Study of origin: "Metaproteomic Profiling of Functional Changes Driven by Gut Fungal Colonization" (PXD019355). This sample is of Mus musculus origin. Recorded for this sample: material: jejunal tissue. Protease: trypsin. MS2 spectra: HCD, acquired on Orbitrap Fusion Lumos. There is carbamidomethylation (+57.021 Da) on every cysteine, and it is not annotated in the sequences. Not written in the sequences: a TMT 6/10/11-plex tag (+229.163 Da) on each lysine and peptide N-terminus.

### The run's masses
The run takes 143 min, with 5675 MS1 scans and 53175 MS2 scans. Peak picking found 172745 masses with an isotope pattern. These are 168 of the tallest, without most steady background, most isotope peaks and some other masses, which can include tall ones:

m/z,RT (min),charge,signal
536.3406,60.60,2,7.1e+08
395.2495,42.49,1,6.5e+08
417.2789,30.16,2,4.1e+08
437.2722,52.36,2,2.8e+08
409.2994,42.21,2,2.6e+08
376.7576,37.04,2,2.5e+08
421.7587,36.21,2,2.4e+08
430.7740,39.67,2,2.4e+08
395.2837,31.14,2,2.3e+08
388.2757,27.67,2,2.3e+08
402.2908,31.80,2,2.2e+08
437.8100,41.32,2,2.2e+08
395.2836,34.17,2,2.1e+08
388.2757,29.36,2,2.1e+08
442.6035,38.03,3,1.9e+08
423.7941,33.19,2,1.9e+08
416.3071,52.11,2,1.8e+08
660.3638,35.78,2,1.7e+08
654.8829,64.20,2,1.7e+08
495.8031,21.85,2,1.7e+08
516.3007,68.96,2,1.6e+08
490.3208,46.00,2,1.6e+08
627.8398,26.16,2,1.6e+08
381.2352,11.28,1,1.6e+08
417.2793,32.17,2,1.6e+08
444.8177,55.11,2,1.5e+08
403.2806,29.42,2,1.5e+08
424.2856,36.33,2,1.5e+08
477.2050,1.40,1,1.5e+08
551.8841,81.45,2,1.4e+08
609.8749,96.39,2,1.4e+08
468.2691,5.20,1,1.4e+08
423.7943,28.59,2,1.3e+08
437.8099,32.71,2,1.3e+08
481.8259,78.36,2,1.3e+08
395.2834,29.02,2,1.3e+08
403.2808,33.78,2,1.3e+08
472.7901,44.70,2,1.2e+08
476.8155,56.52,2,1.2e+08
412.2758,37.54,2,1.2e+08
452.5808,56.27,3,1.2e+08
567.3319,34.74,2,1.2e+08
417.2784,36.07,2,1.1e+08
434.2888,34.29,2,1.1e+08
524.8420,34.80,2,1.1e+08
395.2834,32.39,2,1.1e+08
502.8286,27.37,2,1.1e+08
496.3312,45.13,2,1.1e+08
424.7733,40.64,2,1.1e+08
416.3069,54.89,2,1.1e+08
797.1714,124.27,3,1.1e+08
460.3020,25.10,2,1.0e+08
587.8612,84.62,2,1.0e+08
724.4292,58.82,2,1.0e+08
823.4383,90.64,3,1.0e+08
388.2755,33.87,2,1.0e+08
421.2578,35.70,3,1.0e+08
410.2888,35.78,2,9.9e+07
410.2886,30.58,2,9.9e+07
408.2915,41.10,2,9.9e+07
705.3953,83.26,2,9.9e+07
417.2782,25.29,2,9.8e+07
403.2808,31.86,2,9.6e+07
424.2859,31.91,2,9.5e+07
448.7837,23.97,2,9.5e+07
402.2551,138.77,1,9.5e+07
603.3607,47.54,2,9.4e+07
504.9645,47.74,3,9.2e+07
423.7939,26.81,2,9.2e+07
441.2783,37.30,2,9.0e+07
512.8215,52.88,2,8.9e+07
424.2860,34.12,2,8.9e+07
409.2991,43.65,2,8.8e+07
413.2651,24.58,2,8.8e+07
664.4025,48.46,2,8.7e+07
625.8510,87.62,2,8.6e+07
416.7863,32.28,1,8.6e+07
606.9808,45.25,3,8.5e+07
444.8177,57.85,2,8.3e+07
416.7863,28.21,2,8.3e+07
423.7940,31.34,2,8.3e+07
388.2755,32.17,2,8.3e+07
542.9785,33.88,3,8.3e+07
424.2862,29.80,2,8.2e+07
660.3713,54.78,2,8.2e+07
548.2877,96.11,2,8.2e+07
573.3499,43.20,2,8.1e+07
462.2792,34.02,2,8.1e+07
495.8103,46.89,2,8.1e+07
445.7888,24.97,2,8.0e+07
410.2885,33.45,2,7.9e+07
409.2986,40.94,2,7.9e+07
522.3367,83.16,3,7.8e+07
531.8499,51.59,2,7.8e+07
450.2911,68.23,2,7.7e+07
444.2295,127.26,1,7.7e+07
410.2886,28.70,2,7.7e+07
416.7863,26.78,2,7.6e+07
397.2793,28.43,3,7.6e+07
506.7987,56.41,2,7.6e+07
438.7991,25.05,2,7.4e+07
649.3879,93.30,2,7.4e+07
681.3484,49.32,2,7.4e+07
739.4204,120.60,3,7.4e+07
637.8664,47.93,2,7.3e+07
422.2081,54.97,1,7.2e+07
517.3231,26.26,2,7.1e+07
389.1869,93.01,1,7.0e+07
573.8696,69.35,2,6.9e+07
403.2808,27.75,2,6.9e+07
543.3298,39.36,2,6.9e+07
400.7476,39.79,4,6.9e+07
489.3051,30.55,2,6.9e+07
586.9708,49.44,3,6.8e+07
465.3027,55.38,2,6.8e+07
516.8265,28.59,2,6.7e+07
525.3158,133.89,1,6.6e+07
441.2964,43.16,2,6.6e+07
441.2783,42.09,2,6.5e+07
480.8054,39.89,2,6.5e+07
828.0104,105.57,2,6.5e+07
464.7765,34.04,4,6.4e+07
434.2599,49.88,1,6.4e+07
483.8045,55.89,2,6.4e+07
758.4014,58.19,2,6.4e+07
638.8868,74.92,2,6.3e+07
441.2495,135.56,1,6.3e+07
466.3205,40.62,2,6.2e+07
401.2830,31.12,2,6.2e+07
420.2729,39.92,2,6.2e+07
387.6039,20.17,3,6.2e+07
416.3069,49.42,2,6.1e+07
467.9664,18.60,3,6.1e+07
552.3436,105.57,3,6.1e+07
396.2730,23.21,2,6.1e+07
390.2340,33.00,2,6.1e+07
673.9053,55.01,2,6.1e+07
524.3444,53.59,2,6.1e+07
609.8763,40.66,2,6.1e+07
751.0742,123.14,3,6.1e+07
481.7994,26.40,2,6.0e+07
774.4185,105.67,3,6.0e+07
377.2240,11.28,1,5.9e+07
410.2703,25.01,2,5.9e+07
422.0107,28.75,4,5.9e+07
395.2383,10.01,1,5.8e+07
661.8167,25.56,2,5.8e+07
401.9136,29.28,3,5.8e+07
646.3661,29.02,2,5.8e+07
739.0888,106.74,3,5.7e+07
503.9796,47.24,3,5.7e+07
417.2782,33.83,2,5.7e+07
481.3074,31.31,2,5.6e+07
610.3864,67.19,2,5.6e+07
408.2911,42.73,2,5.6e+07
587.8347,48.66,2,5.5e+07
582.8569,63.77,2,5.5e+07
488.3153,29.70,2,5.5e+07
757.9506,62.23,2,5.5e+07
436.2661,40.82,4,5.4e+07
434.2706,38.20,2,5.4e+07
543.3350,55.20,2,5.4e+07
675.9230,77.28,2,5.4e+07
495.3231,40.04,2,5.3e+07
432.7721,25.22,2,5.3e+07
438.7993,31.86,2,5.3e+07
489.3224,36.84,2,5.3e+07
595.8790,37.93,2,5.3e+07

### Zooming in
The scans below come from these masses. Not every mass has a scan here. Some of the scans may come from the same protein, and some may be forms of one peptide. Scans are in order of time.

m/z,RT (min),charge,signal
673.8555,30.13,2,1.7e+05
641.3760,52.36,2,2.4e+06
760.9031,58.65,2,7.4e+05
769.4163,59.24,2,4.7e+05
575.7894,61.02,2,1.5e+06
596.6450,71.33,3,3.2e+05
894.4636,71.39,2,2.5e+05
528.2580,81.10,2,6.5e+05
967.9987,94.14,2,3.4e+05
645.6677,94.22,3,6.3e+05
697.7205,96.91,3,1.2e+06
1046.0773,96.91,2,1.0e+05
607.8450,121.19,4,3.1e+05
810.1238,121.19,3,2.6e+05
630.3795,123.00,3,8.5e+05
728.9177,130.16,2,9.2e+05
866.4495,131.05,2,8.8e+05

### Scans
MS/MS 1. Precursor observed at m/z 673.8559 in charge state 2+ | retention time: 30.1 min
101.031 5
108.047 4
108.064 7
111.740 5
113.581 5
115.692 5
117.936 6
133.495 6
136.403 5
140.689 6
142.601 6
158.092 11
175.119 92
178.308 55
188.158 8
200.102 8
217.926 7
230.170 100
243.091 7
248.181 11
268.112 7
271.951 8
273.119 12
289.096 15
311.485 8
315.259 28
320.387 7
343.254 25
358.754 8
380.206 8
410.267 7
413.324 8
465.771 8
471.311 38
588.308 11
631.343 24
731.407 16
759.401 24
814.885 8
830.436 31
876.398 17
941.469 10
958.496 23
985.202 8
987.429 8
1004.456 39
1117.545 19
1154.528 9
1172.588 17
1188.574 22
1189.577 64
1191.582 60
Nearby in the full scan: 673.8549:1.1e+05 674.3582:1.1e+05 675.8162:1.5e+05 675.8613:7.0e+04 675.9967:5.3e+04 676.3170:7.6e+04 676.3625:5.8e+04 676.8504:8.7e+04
Fragment annotation: y1-17 at 158.092, y1 at 175.119, internal QA at 200.102, cleaved tag at 230.170, y2-17 at 273.119, internal QC at 289.096, a1 at 315.259, b1 at 343.254, b2 at 471.311, y5 at 588.308, b3 at 631.343, a4 at 731.407, b4 at 759.401, b5 at 830.436, y7 at 876.398, b6-17 at 941.469, b6 at 958.496, y8-17 at 987.429, y8 at 1004.456, b8 at 1172.588
Possible sequences: {"IQCQAQVDR": 0.99}

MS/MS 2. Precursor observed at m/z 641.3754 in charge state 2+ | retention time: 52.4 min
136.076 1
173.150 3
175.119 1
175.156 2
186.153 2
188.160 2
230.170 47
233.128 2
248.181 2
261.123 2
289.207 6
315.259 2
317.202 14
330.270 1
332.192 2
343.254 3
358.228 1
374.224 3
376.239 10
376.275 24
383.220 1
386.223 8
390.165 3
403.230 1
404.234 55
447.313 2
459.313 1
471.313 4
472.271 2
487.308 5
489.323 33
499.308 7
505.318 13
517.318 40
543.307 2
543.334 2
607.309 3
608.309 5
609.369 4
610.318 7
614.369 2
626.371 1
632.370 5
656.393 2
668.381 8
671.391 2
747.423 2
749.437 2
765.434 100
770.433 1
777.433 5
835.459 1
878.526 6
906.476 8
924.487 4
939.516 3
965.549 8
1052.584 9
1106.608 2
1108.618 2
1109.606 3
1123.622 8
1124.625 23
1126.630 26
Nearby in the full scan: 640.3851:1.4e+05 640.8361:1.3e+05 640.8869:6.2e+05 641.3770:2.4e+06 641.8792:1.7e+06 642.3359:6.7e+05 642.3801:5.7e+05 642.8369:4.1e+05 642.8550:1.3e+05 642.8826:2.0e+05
Fragment annotation: imm. Y at 136.076, cleaved tag at 230.170, internal PY-28 at 233.128, internal PY at 261.123, a1 at 289.207, b1 at 317.202, a2 at 376.239, y1 at 376.275, y4^2 at 383.220, b2-18 at 386.223, internal PYE at 390.165, b2 at 404.234, y2-18 at 487.308, a3 at 489.323, b3-18 at 499.308, y2 at 505.318, b3 at 517.318, b4 at 614.369, precursor-18^2 at 632.370, y3 at 668.381, y4-18 at 747.423, a5 at 749.437, y4 at 765.434, b5 at 777.433, y5 at 878.526, b6 at 906.476, y6 at 965.549
Possible sequences: {"SSIPYEK": 0.99}

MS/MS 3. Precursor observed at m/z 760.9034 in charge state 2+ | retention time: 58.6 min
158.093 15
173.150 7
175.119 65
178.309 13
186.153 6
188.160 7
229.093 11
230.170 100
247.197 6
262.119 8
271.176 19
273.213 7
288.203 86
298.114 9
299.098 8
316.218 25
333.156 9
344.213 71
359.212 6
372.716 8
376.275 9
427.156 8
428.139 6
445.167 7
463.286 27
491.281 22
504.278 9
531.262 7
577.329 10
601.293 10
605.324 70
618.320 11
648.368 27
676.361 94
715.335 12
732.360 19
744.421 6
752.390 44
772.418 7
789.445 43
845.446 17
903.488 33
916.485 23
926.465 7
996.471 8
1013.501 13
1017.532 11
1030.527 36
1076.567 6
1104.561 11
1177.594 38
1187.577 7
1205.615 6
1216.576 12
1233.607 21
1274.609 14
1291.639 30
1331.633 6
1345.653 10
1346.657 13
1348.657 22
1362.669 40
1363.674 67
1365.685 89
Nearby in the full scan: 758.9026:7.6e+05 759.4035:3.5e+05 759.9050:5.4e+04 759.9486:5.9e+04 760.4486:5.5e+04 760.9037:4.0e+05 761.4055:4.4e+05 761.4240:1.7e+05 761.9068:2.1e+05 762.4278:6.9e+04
Fragment annotation: y1-17 at 158.093, y1 at 175.119, internal NN at 229.093, cleaved tag at 230.170, internal FN at 262.119, y2-17 at 271.176, y2 at 288.203, a1 at 316.218, internal FNA at 333.156, b1 at 344.213, internal NNSE at 445.167, a2 at 463.286, b2 at 491.281, y4 at 504.278, a3 at 577.329, y5-17 at 601.293, b3 at 605.324, y5 at 618.320, a4 at 648.368, b4 at 676.361, y6-17 at 715.335, y6 at 732.360, precursor-17^2 at 752.390, b5-17 at 772.418, b5 at 789.445, y7 at 845.446, b6 at 903.488, y8 at 916.485, y9-17 at 1013.501, b7 at 1017.532, y9 at 1030.527, a8 at 1076.567, b8 at 1104.561, y10 at 1177.594, a9 at 1205.615, b9-17 at 1216.576, b9 at 1233.607
Possible sequences: {"NFNAINNSEIR": 0.99}

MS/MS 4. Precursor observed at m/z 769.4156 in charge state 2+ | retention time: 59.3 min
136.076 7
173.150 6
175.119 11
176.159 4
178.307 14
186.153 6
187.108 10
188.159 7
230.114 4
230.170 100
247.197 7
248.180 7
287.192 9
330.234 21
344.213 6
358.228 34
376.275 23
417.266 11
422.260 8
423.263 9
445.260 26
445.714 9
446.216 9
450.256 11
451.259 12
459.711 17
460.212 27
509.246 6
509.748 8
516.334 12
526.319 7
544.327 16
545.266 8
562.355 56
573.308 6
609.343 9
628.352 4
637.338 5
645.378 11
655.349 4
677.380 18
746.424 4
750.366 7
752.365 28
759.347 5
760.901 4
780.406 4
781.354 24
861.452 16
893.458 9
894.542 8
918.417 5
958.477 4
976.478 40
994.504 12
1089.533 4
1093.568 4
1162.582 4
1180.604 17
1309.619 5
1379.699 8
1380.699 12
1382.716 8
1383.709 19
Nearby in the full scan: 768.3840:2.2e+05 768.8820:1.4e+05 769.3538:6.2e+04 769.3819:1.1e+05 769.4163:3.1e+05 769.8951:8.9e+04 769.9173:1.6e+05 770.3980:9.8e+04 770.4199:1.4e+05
Fragment annotation: internal SV at 187.108, cleaved tag at 230.170, a1 at 330.234, b1 at 358.228, y1 at 376.275, a2 at 417.266, b2 at 445.260, a3 at 516.334, b3-18 at 526.319, b3 at 544.327, y2 at 562.355, b4-17 at 628.352, b4 at 645.378, y3 at 677.380, b5 at 746.424, precursor-17^2 at 760.901, b6 at 861.452, y5 at 893.458, b7 at 976.478, y6 at 994.504, y7 at 1093.568, y8 at 1180.604
Possible sequences: {"QSVTTDDWK": 0.99}

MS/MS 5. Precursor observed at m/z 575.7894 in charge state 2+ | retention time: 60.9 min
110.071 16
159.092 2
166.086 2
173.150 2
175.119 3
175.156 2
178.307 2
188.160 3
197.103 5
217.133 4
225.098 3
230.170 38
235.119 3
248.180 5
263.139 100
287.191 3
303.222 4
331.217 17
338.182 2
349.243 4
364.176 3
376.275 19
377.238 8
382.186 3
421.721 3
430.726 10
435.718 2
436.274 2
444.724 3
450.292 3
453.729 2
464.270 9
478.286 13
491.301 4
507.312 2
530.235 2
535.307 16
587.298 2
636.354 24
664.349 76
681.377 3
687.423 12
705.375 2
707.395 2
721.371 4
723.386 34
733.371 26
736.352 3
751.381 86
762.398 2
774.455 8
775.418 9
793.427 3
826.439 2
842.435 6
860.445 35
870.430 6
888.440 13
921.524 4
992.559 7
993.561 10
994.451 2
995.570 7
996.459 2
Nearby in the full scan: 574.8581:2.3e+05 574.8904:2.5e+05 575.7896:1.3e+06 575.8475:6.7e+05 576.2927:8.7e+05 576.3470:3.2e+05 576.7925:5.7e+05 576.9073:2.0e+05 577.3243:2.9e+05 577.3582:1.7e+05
Fragment annotation: imm. H at 110.071, y1 at 166.086, internal SH-28 at 197.103, internal SH at 225.098, cleaved tag at 230.170, internal HP at 235.119, y2 at 263.139, a1 at 303.222, b1 at 331.217, y3-18 at 382.186, b6-18^2 at 435.718, b6^2 at 444.724, a2 at 450.292, b2 at 478.286, a3 at 507.312, b3 at 535.307, a4 at 636.354, b4 at 664.349, a5 at 723.386, b5-18 at 733.371, b5 at 751.381, a6 at 860.445, b6-18 at 870.430, b6 at 888.440
Possible sequences: {"TFGESHPF": 0.99}

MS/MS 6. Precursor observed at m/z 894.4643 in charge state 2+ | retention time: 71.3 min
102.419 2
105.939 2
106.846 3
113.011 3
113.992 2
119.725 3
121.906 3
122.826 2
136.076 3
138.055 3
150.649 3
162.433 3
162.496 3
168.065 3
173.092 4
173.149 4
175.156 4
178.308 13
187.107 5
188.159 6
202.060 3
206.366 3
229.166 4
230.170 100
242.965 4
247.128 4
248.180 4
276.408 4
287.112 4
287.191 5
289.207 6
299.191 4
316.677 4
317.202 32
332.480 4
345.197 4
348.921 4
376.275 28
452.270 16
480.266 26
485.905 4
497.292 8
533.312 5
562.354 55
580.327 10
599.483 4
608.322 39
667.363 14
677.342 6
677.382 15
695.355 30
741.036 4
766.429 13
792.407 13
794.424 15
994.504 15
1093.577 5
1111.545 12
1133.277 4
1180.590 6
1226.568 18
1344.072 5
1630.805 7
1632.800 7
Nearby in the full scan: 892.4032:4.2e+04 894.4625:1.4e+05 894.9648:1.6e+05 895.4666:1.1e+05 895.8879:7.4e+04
Against scan 4, the neutral mass is about 250.10 Da heavier. Shared peaks include that scan's y1, y2, y3, y6 and y7. Moved by the same mass: that scan's b1 to 608.322 (b3 here), b2 to 695.355 (b4 here), b3 to 794.424 (b5 here), b6 to 1111.545 (b8 here), b7 to 1226.568 (b9 here).
Fragment annotation: imm. Y at 136.076, internal SV at 187.107, cleaved tag at 230.170, a1 at 289.207, b1 at 317.202, y1 at 376.275, a2 at 452.270, b2 at 480.266, y2 at 562.354, a3 at 580.327, b3 at 608.322, a4 at 667.363, b4-18 at 677.342, y3 at 677.382, b4 at 695.355, a5 at 766.429, y4 at 792.407, b5 at 794.424, y6 at 994.504, y7 at 1093.577, b8 at 1111.545, b9 at 1226.568
Possible sequences: {"SYQSVTTDDWK": 0.99}

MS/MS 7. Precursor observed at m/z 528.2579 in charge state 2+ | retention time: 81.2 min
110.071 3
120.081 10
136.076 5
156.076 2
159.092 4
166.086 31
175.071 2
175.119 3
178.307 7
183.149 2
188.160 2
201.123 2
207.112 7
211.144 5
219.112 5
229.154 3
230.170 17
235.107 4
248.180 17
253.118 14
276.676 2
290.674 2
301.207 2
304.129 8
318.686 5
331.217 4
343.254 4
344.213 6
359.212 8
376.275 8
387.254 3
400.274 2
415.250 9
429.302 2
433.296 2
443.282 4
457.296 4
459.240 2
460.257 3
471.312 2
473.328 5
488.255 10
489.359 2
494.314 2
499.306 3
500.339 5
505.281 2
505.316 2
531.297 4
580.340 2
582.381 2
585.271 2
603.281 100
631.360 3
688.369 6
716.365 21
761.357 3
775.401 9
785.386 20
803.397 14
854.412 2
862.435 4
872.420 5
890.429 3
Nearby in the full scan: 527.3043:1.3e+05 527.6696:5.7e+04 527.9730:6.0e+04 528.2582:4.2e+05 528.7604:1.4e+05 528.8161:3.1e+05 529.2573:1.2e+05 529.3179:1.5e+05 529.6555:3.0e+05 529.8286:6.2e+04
Fragment annotation: imm. F at 120.081, y1 at 166.086, internal SS at 175.071, internal LS at 201.123, cleaved tag at 230.170, y2-18 at 235.107, y2 at 253.118, a1 at 331.217, b1 at 359.212, a2 at 460.257, b2 at 488.255, b3-18 at 585.271, b3 at 603.281, a4 at 688.369, b4 at 716.365, a5 at 775.401, b5-18 at 785.386, b5 at 803.397, a6 at 862.435, b6-18 at 872.420, b6 at 890.429
Possible sequences: {"EEDLSSF": 0.99}

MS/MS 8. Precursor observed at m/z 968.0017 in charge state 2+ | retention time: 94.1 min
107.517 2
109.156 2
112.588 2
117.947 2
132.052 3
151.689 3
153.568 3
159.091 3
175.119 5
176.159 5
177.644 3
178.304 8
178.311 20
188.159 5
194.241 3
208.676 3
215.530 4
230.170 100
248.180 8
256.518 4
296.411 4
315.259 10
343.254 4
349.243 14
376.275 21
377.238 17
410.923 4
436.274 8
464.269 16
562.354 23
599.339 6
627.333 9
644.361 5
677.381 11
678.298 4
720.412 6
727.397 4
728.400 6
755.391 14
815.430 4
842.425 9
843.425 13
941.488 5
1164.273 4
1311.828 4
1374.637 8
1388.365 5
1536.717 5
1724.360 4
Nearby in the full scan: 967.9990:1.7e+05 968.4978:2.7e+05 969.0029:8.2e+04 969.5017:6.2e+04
Relative to scan 6, the neutral mass is about 147.07 Da heavier. Shared peaks include that scan's y1, y2 and y3. Shifted by that mass: scan 6's b1 to 464.269 (b2 here), b2 to 627.333 (b3 here), b3 to 755.391 (b4 here), b4 to 842.425 (b5 here), b5 to 941.488 (b6 here).
Fragment annotation: imm. W at 159.091, cleaved tag at 230.170, a1 at 349.243, y1 at 376.275, b1 at 377.238, a2 at 436.274, b2 at 464.269, y2 at 562.354, a3 at 599.339, b3 at 627.333, y3 at 677.381, a4 at 727.397, b4 at 755.391, b5 at 842.425, b6 at 941.488
Possible sequences: {"FSYQSVTTDDWK": 0.99}

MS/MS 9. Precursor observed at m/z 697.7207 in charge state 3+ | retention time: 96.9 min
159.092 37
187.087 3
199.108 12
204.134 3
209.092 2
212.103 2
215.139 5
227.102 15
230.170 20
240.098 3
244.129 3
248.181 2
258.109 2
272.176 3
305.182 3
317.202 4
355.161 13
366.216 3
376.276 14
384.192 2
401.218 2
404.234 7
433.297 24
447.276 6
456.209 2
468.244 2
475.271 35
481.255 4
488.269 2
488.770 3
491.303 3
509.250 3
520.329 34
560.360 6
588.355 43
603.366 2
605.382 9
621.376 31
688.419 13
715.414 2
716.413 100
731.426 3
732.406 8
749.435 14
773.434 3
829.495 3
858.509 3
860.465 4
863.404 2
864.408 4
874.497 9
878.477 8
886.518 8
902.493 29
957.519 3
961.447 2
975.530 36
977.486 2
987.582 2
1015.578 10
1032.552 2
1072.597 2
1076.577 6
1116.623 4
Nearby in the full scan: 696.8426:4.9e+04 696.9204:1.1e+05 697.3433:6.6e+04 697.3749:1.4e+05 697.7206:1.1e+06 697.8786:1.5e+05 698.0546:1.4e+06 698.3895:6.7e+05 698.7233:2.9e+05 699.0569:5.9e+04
Fragment annotation: imm. W at 159.092, internal TP at 199.108, internal PE-18 at 209.092, internal LT at 215.139, internal PE at 227.102, cleaved tag at 230.170, internal EQ-18 at 240.098, internal EQ at 258.109, b1 at 317.202, internal PEQ at 355.161, y5-18^2 at 366.216, y1 at 376.276, internal WLT at 401.218, b2 at 404.234, y2 at 433.297, a3 at 447.276, internal TPEQ at 456.209, b3 at 475.271, y7^2 at 488.269, y7^2 isotope at 488.770, y3 at 520.329, a4 at 560.360, b4 at 588.355, y4-18 at 603.366, y4 at 621.376, a5 at 688.419, b5 at 716.413, y5-18 at 731.426, y5-17 at 732.406, y5 at 749.435, y6-18 at 860.465, a6 at 874.497, y6 at 878.477, b6 at 902.493, y7-18 at 957.519, y7 at 975.530, a7 at 987.582, b7 at 1015.578, y8 at 1076.577, b8 at 1116.623
Possible sequences: {"SSALQWLTPEQTSGK": 0.99}

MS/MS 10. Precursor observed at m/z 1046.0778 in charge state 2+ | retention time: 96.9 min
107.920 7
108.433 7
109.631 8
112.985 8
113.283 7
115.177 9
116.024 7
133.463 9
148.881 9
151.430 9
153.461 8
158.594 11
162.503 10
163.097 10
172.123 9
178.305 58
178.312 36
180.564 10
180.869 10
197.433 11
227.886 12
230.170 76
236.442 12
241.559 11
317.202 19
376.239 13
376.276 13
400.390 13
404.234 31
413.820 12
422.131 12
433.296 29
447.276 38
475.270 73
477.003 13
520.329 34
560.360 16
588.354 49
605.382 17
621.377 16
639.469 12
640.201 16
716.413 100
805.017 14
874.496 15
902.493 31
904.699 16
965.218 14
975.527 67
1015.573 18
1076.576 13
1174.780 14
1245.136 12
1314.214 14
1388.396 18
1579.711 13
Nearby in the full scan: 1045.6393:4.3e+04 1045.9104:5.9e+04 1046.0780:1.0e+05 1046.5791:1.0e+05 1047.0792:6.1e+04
Same neutral mass as scan 9, at another charge and at about the same time. Recurring here: that scan's b6, b7, y1, y2, y3, y4, y7 and y8.
Fragment annotation: cleaved tag at 230.170, b1 at 317.202, a2 at 376.239, y1 at 376.276, b2 at 404.234, y2 at 433.296, a3 at 447.276, b3 at 475.270, y3 at 520.329, a4 at 560.360, b4 at 588.354, y4 at 621.377, b5 at 716.413, a6 at 874.496, b6 at 902.493, y7 at 975.527, b7 at 1015.573, y8 at 1076.576
Possible sequences: {"SSALQWLTPEQTSGK": 0.99}

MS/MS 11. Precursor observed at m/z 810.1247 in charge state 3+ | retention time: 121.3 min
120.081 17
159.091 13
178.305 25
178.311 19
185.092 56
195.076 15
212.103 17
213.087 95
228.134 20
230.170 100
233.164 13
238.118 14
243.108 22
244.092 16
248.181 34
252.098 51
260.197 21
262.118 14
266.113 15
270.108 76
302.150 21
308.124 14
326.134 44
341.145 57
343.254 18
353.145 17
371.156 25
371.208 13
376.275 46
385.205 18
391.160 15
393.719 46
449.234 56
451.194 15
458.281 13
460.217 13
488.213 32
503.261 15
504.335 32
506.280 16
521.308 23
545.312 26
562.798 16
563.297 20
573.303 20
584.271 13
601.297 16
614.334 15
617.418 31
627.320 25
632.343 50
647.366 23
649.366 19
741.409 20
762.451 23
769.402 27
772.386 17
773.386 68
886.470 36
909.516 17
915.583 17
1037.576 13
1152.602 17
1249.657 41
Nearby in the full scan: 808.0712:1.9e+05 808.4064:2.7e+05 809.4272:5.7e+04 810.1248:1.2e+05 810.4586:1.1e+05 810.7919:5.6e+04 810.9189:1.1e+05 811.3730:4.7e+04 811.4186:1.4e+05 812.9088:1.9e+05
Fragment annotation: imm. F at 120.081, cleaved tag at 230.170, y1 at 376.275, b5^2 at 385.205, internal NEF at 391.160, b6^2 at 449.234, b2 at 458.281, y2 at 504.335, b3 at 545.312, b8^2 at 562.798, b8^2 isotope at 563.297, b4-18 at 614.334, y3 at 617.418, b9^2 at 627.320, b4 at 632.343, a5 at 741.409, b5 at 769.402, y6 at 915.583
Possible sequences: {"DLSSHQLNEFLAQVLQK": 0.98}

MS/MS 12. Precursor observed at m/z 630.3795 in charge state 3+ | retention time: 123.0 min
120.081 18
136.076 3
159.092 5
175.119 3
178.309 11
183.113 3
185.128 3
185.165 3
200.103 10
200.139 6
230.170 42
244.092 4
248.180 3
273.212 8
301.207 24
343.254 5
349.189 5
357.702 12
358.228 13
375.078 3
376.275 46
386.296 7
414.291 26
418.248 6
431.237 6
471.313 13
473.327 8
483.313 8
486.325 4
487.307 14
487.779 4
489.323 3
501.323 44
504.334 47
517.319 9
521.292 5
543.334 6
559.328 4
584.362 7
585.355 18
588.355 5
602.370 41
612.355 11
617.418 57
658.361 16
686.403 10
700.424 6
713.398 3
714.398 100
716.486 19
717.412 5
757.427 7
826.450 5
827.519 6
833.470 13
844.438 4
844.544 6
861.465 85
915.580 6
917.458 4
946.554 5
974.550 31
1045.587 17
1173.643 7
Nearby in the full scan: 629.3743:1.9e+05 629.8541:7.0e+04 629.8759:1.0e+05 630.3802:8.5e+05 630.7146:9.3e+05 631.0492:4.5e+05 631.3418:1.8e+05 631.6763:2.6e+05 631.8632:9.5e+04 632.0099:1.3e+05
Compared with scan 11, this peptide measures about 539.24 Da lighter. Recurring here: that scan's y1, y2, y3 and y6.
Fragment annotation: imm. F at 120.081, internal LA at 185.128, internal AQ at 200.103, cleaved tag at 230.170, internal NE at 244.092, b1 at 358.228, y1 at 376.275, b2 at 471.313, y2-18 at 486.325, y2-17 at 487.307, y2 at 504.334, b3 at 585.355, y3 at 617.418, a4 at 686.403, b4 at 714.398, y4 at 716.486, y5-17 at 827.519, a5 at 833.470, b5-17 at 844.438, y5 at 844.544, b5 at 861.465, y6 at 915.580, a6 at 946.554, b6 at 974.550, b7 at 1045.587, b8 at 1173.643
Possible sequences: {"QLNEFLAQVLQK": 0.99}

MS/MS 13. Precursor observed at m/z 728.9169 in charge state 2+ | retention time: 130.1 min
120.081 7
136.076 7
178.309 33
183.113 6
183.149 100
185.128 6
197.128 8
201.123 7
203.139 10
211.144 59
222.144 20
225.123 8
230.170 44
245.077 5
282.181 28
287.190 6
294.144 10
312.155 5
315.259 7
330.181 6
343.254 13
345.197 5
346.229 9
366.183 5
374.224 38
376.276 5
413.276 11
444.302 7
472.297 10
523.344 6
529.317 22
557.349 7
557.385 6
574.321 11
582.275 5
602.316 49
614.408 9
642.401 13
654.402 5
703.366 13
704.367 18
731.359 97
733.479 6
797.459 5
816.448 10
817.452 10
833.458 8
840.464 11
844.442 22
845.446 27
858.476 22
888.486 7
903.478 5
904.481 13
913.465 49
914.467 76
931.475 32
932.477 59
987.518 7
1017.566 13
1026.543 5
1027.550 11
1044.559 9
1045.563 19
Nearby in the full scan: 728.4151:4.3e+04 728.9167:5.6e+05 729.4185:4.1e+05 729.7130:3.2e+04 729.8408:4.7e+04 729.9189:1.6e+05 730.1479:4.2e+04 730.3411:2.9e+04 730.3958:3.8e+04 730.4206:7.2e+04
Fragment annotation: y2-18 at 185.128, y2 at 203.139, cleaved tag at 230.170, internal PIA at 282.181, b1 at 287.190, a2 at 346.229, b2 at 374.224, y4 at 413.276, a4 at 574.321, b4 at 602.316, a5 at 703.366, b5 at 731.359, a6 at 816.448, a6 isotope at 817.452, b6 at 844.442, a7 at 903.478, b7-18 at 913.465, b7 at 931.475, b8-18 at 1026.543, b8 at 1044.559
Possible sequences: {"GSPMEISLPIAL": 0.99}

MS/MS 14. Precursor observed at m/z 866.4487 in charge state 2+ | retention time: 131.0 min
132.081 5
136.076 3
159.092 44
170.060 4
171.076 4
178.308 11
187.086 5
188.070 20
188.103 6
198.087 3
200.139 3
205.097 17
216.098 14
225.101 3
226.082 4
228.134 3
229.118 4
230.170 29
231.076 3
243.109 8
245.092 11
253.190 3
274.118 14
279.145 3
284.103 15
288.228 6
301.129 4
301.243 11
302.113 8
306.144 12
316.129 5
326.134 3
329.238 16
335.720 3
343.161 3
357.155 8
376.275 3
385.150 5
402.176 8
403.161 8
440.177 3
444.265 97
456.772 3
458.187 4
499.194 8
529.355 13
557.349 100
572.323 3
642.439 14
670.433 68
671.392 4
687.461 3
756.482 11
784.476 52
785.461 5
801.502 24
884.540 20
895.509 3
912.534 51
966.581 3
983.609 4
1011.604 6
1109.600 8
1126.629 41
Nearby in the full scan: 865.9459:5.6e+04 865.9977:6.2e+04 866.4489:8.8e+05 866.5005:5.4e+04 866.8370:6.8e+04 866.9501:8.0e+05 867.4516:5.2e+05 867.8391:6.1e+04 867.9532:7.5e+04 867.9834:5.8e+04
Fragment annotation: imm. W at 159.092, y1-18 at 187.086, internal NT-28 at 188.103, internal NT-18 at 198.087, internal LN-28 at 200.139, y1 at 205.097, internal NT at 216.098, internal LN at 228.134, internal DL at 229.118, cleaved tag at 230.170, internal NQ at 243.109, internal DW-28 at 274.118, internal WN at 301.129, a1 at 301.243, internal DW at 302.113, y2 at 306.144, b1 at 329.238, internal QVD at 343.161, y3-18 at 402.176, y3-17 at 403.161, b2 at 444.265, a3 at 529.355, b3 at 557.349, a4 at 642.439, b4 at 670.433, a5 at 756.482, b5 at 784.476, a6 at 884.540, b6-17 at 895.509, b6 at 912.534, a7 at 983.609, b7 at 1011.604, b8-17 at 1109.600, b8 at 1126.629
Possible sequences: {"VDLLNQVDWNTW": 0.99}

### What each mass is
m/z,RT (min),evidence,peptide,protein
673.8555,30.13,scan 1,IQCQAQVDR,Pygb
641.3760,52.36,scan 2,SSIPYEK,Lta4h
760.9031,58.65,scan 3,NFNAINNSEIR,Lta4h
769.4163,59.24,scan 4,QSVTTDDWK,Lta4h
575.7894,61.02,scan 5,TFGESHPF,Lta4h
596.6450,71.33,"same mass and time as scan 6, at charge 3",SYQSVTTDDWK,Lta4h
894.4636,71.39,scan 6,SYQSVTTDDWK,Lta4h
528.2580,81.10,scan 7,EEDLSSF,Lta4h
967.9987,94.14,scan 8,FSYQSVTTDDWK,Lta4h
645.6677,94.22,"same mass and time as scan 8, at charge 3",FSYQSVTTDDWK,Lta4h
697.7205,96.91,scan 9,SSALQWLTPEQTSGK,Lta4h
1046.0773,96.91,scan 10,SSALQWLTPEQTSGK,Lta4h
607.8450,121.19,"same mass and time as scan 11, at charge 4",DLSSHQLNEFLAQVLQK,Lta4h
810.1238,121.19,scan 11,DLSSHQLNEFLAQVLQK,Lta4h
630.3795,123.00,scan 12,QLNEFLAQVLQK,Lta4h
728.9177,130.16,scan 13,GSPMEISLPIAL,Lta4h
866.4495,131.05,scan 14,VDLLNQVDWNTW,Lta4h

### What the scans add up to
- Scans 2, 3, 4, 5, 6, 7, 8, 9, 10, 11, 12, 13 and 14: 12 peptides of Leukotriene A-4 hydrolase (Lta4h, P24527). These scans cover residues 84-95, 113-127, 356-363, 380-386, 415-426, 437-448, 481-487, 494-510 and 526-536 of its 611 residues.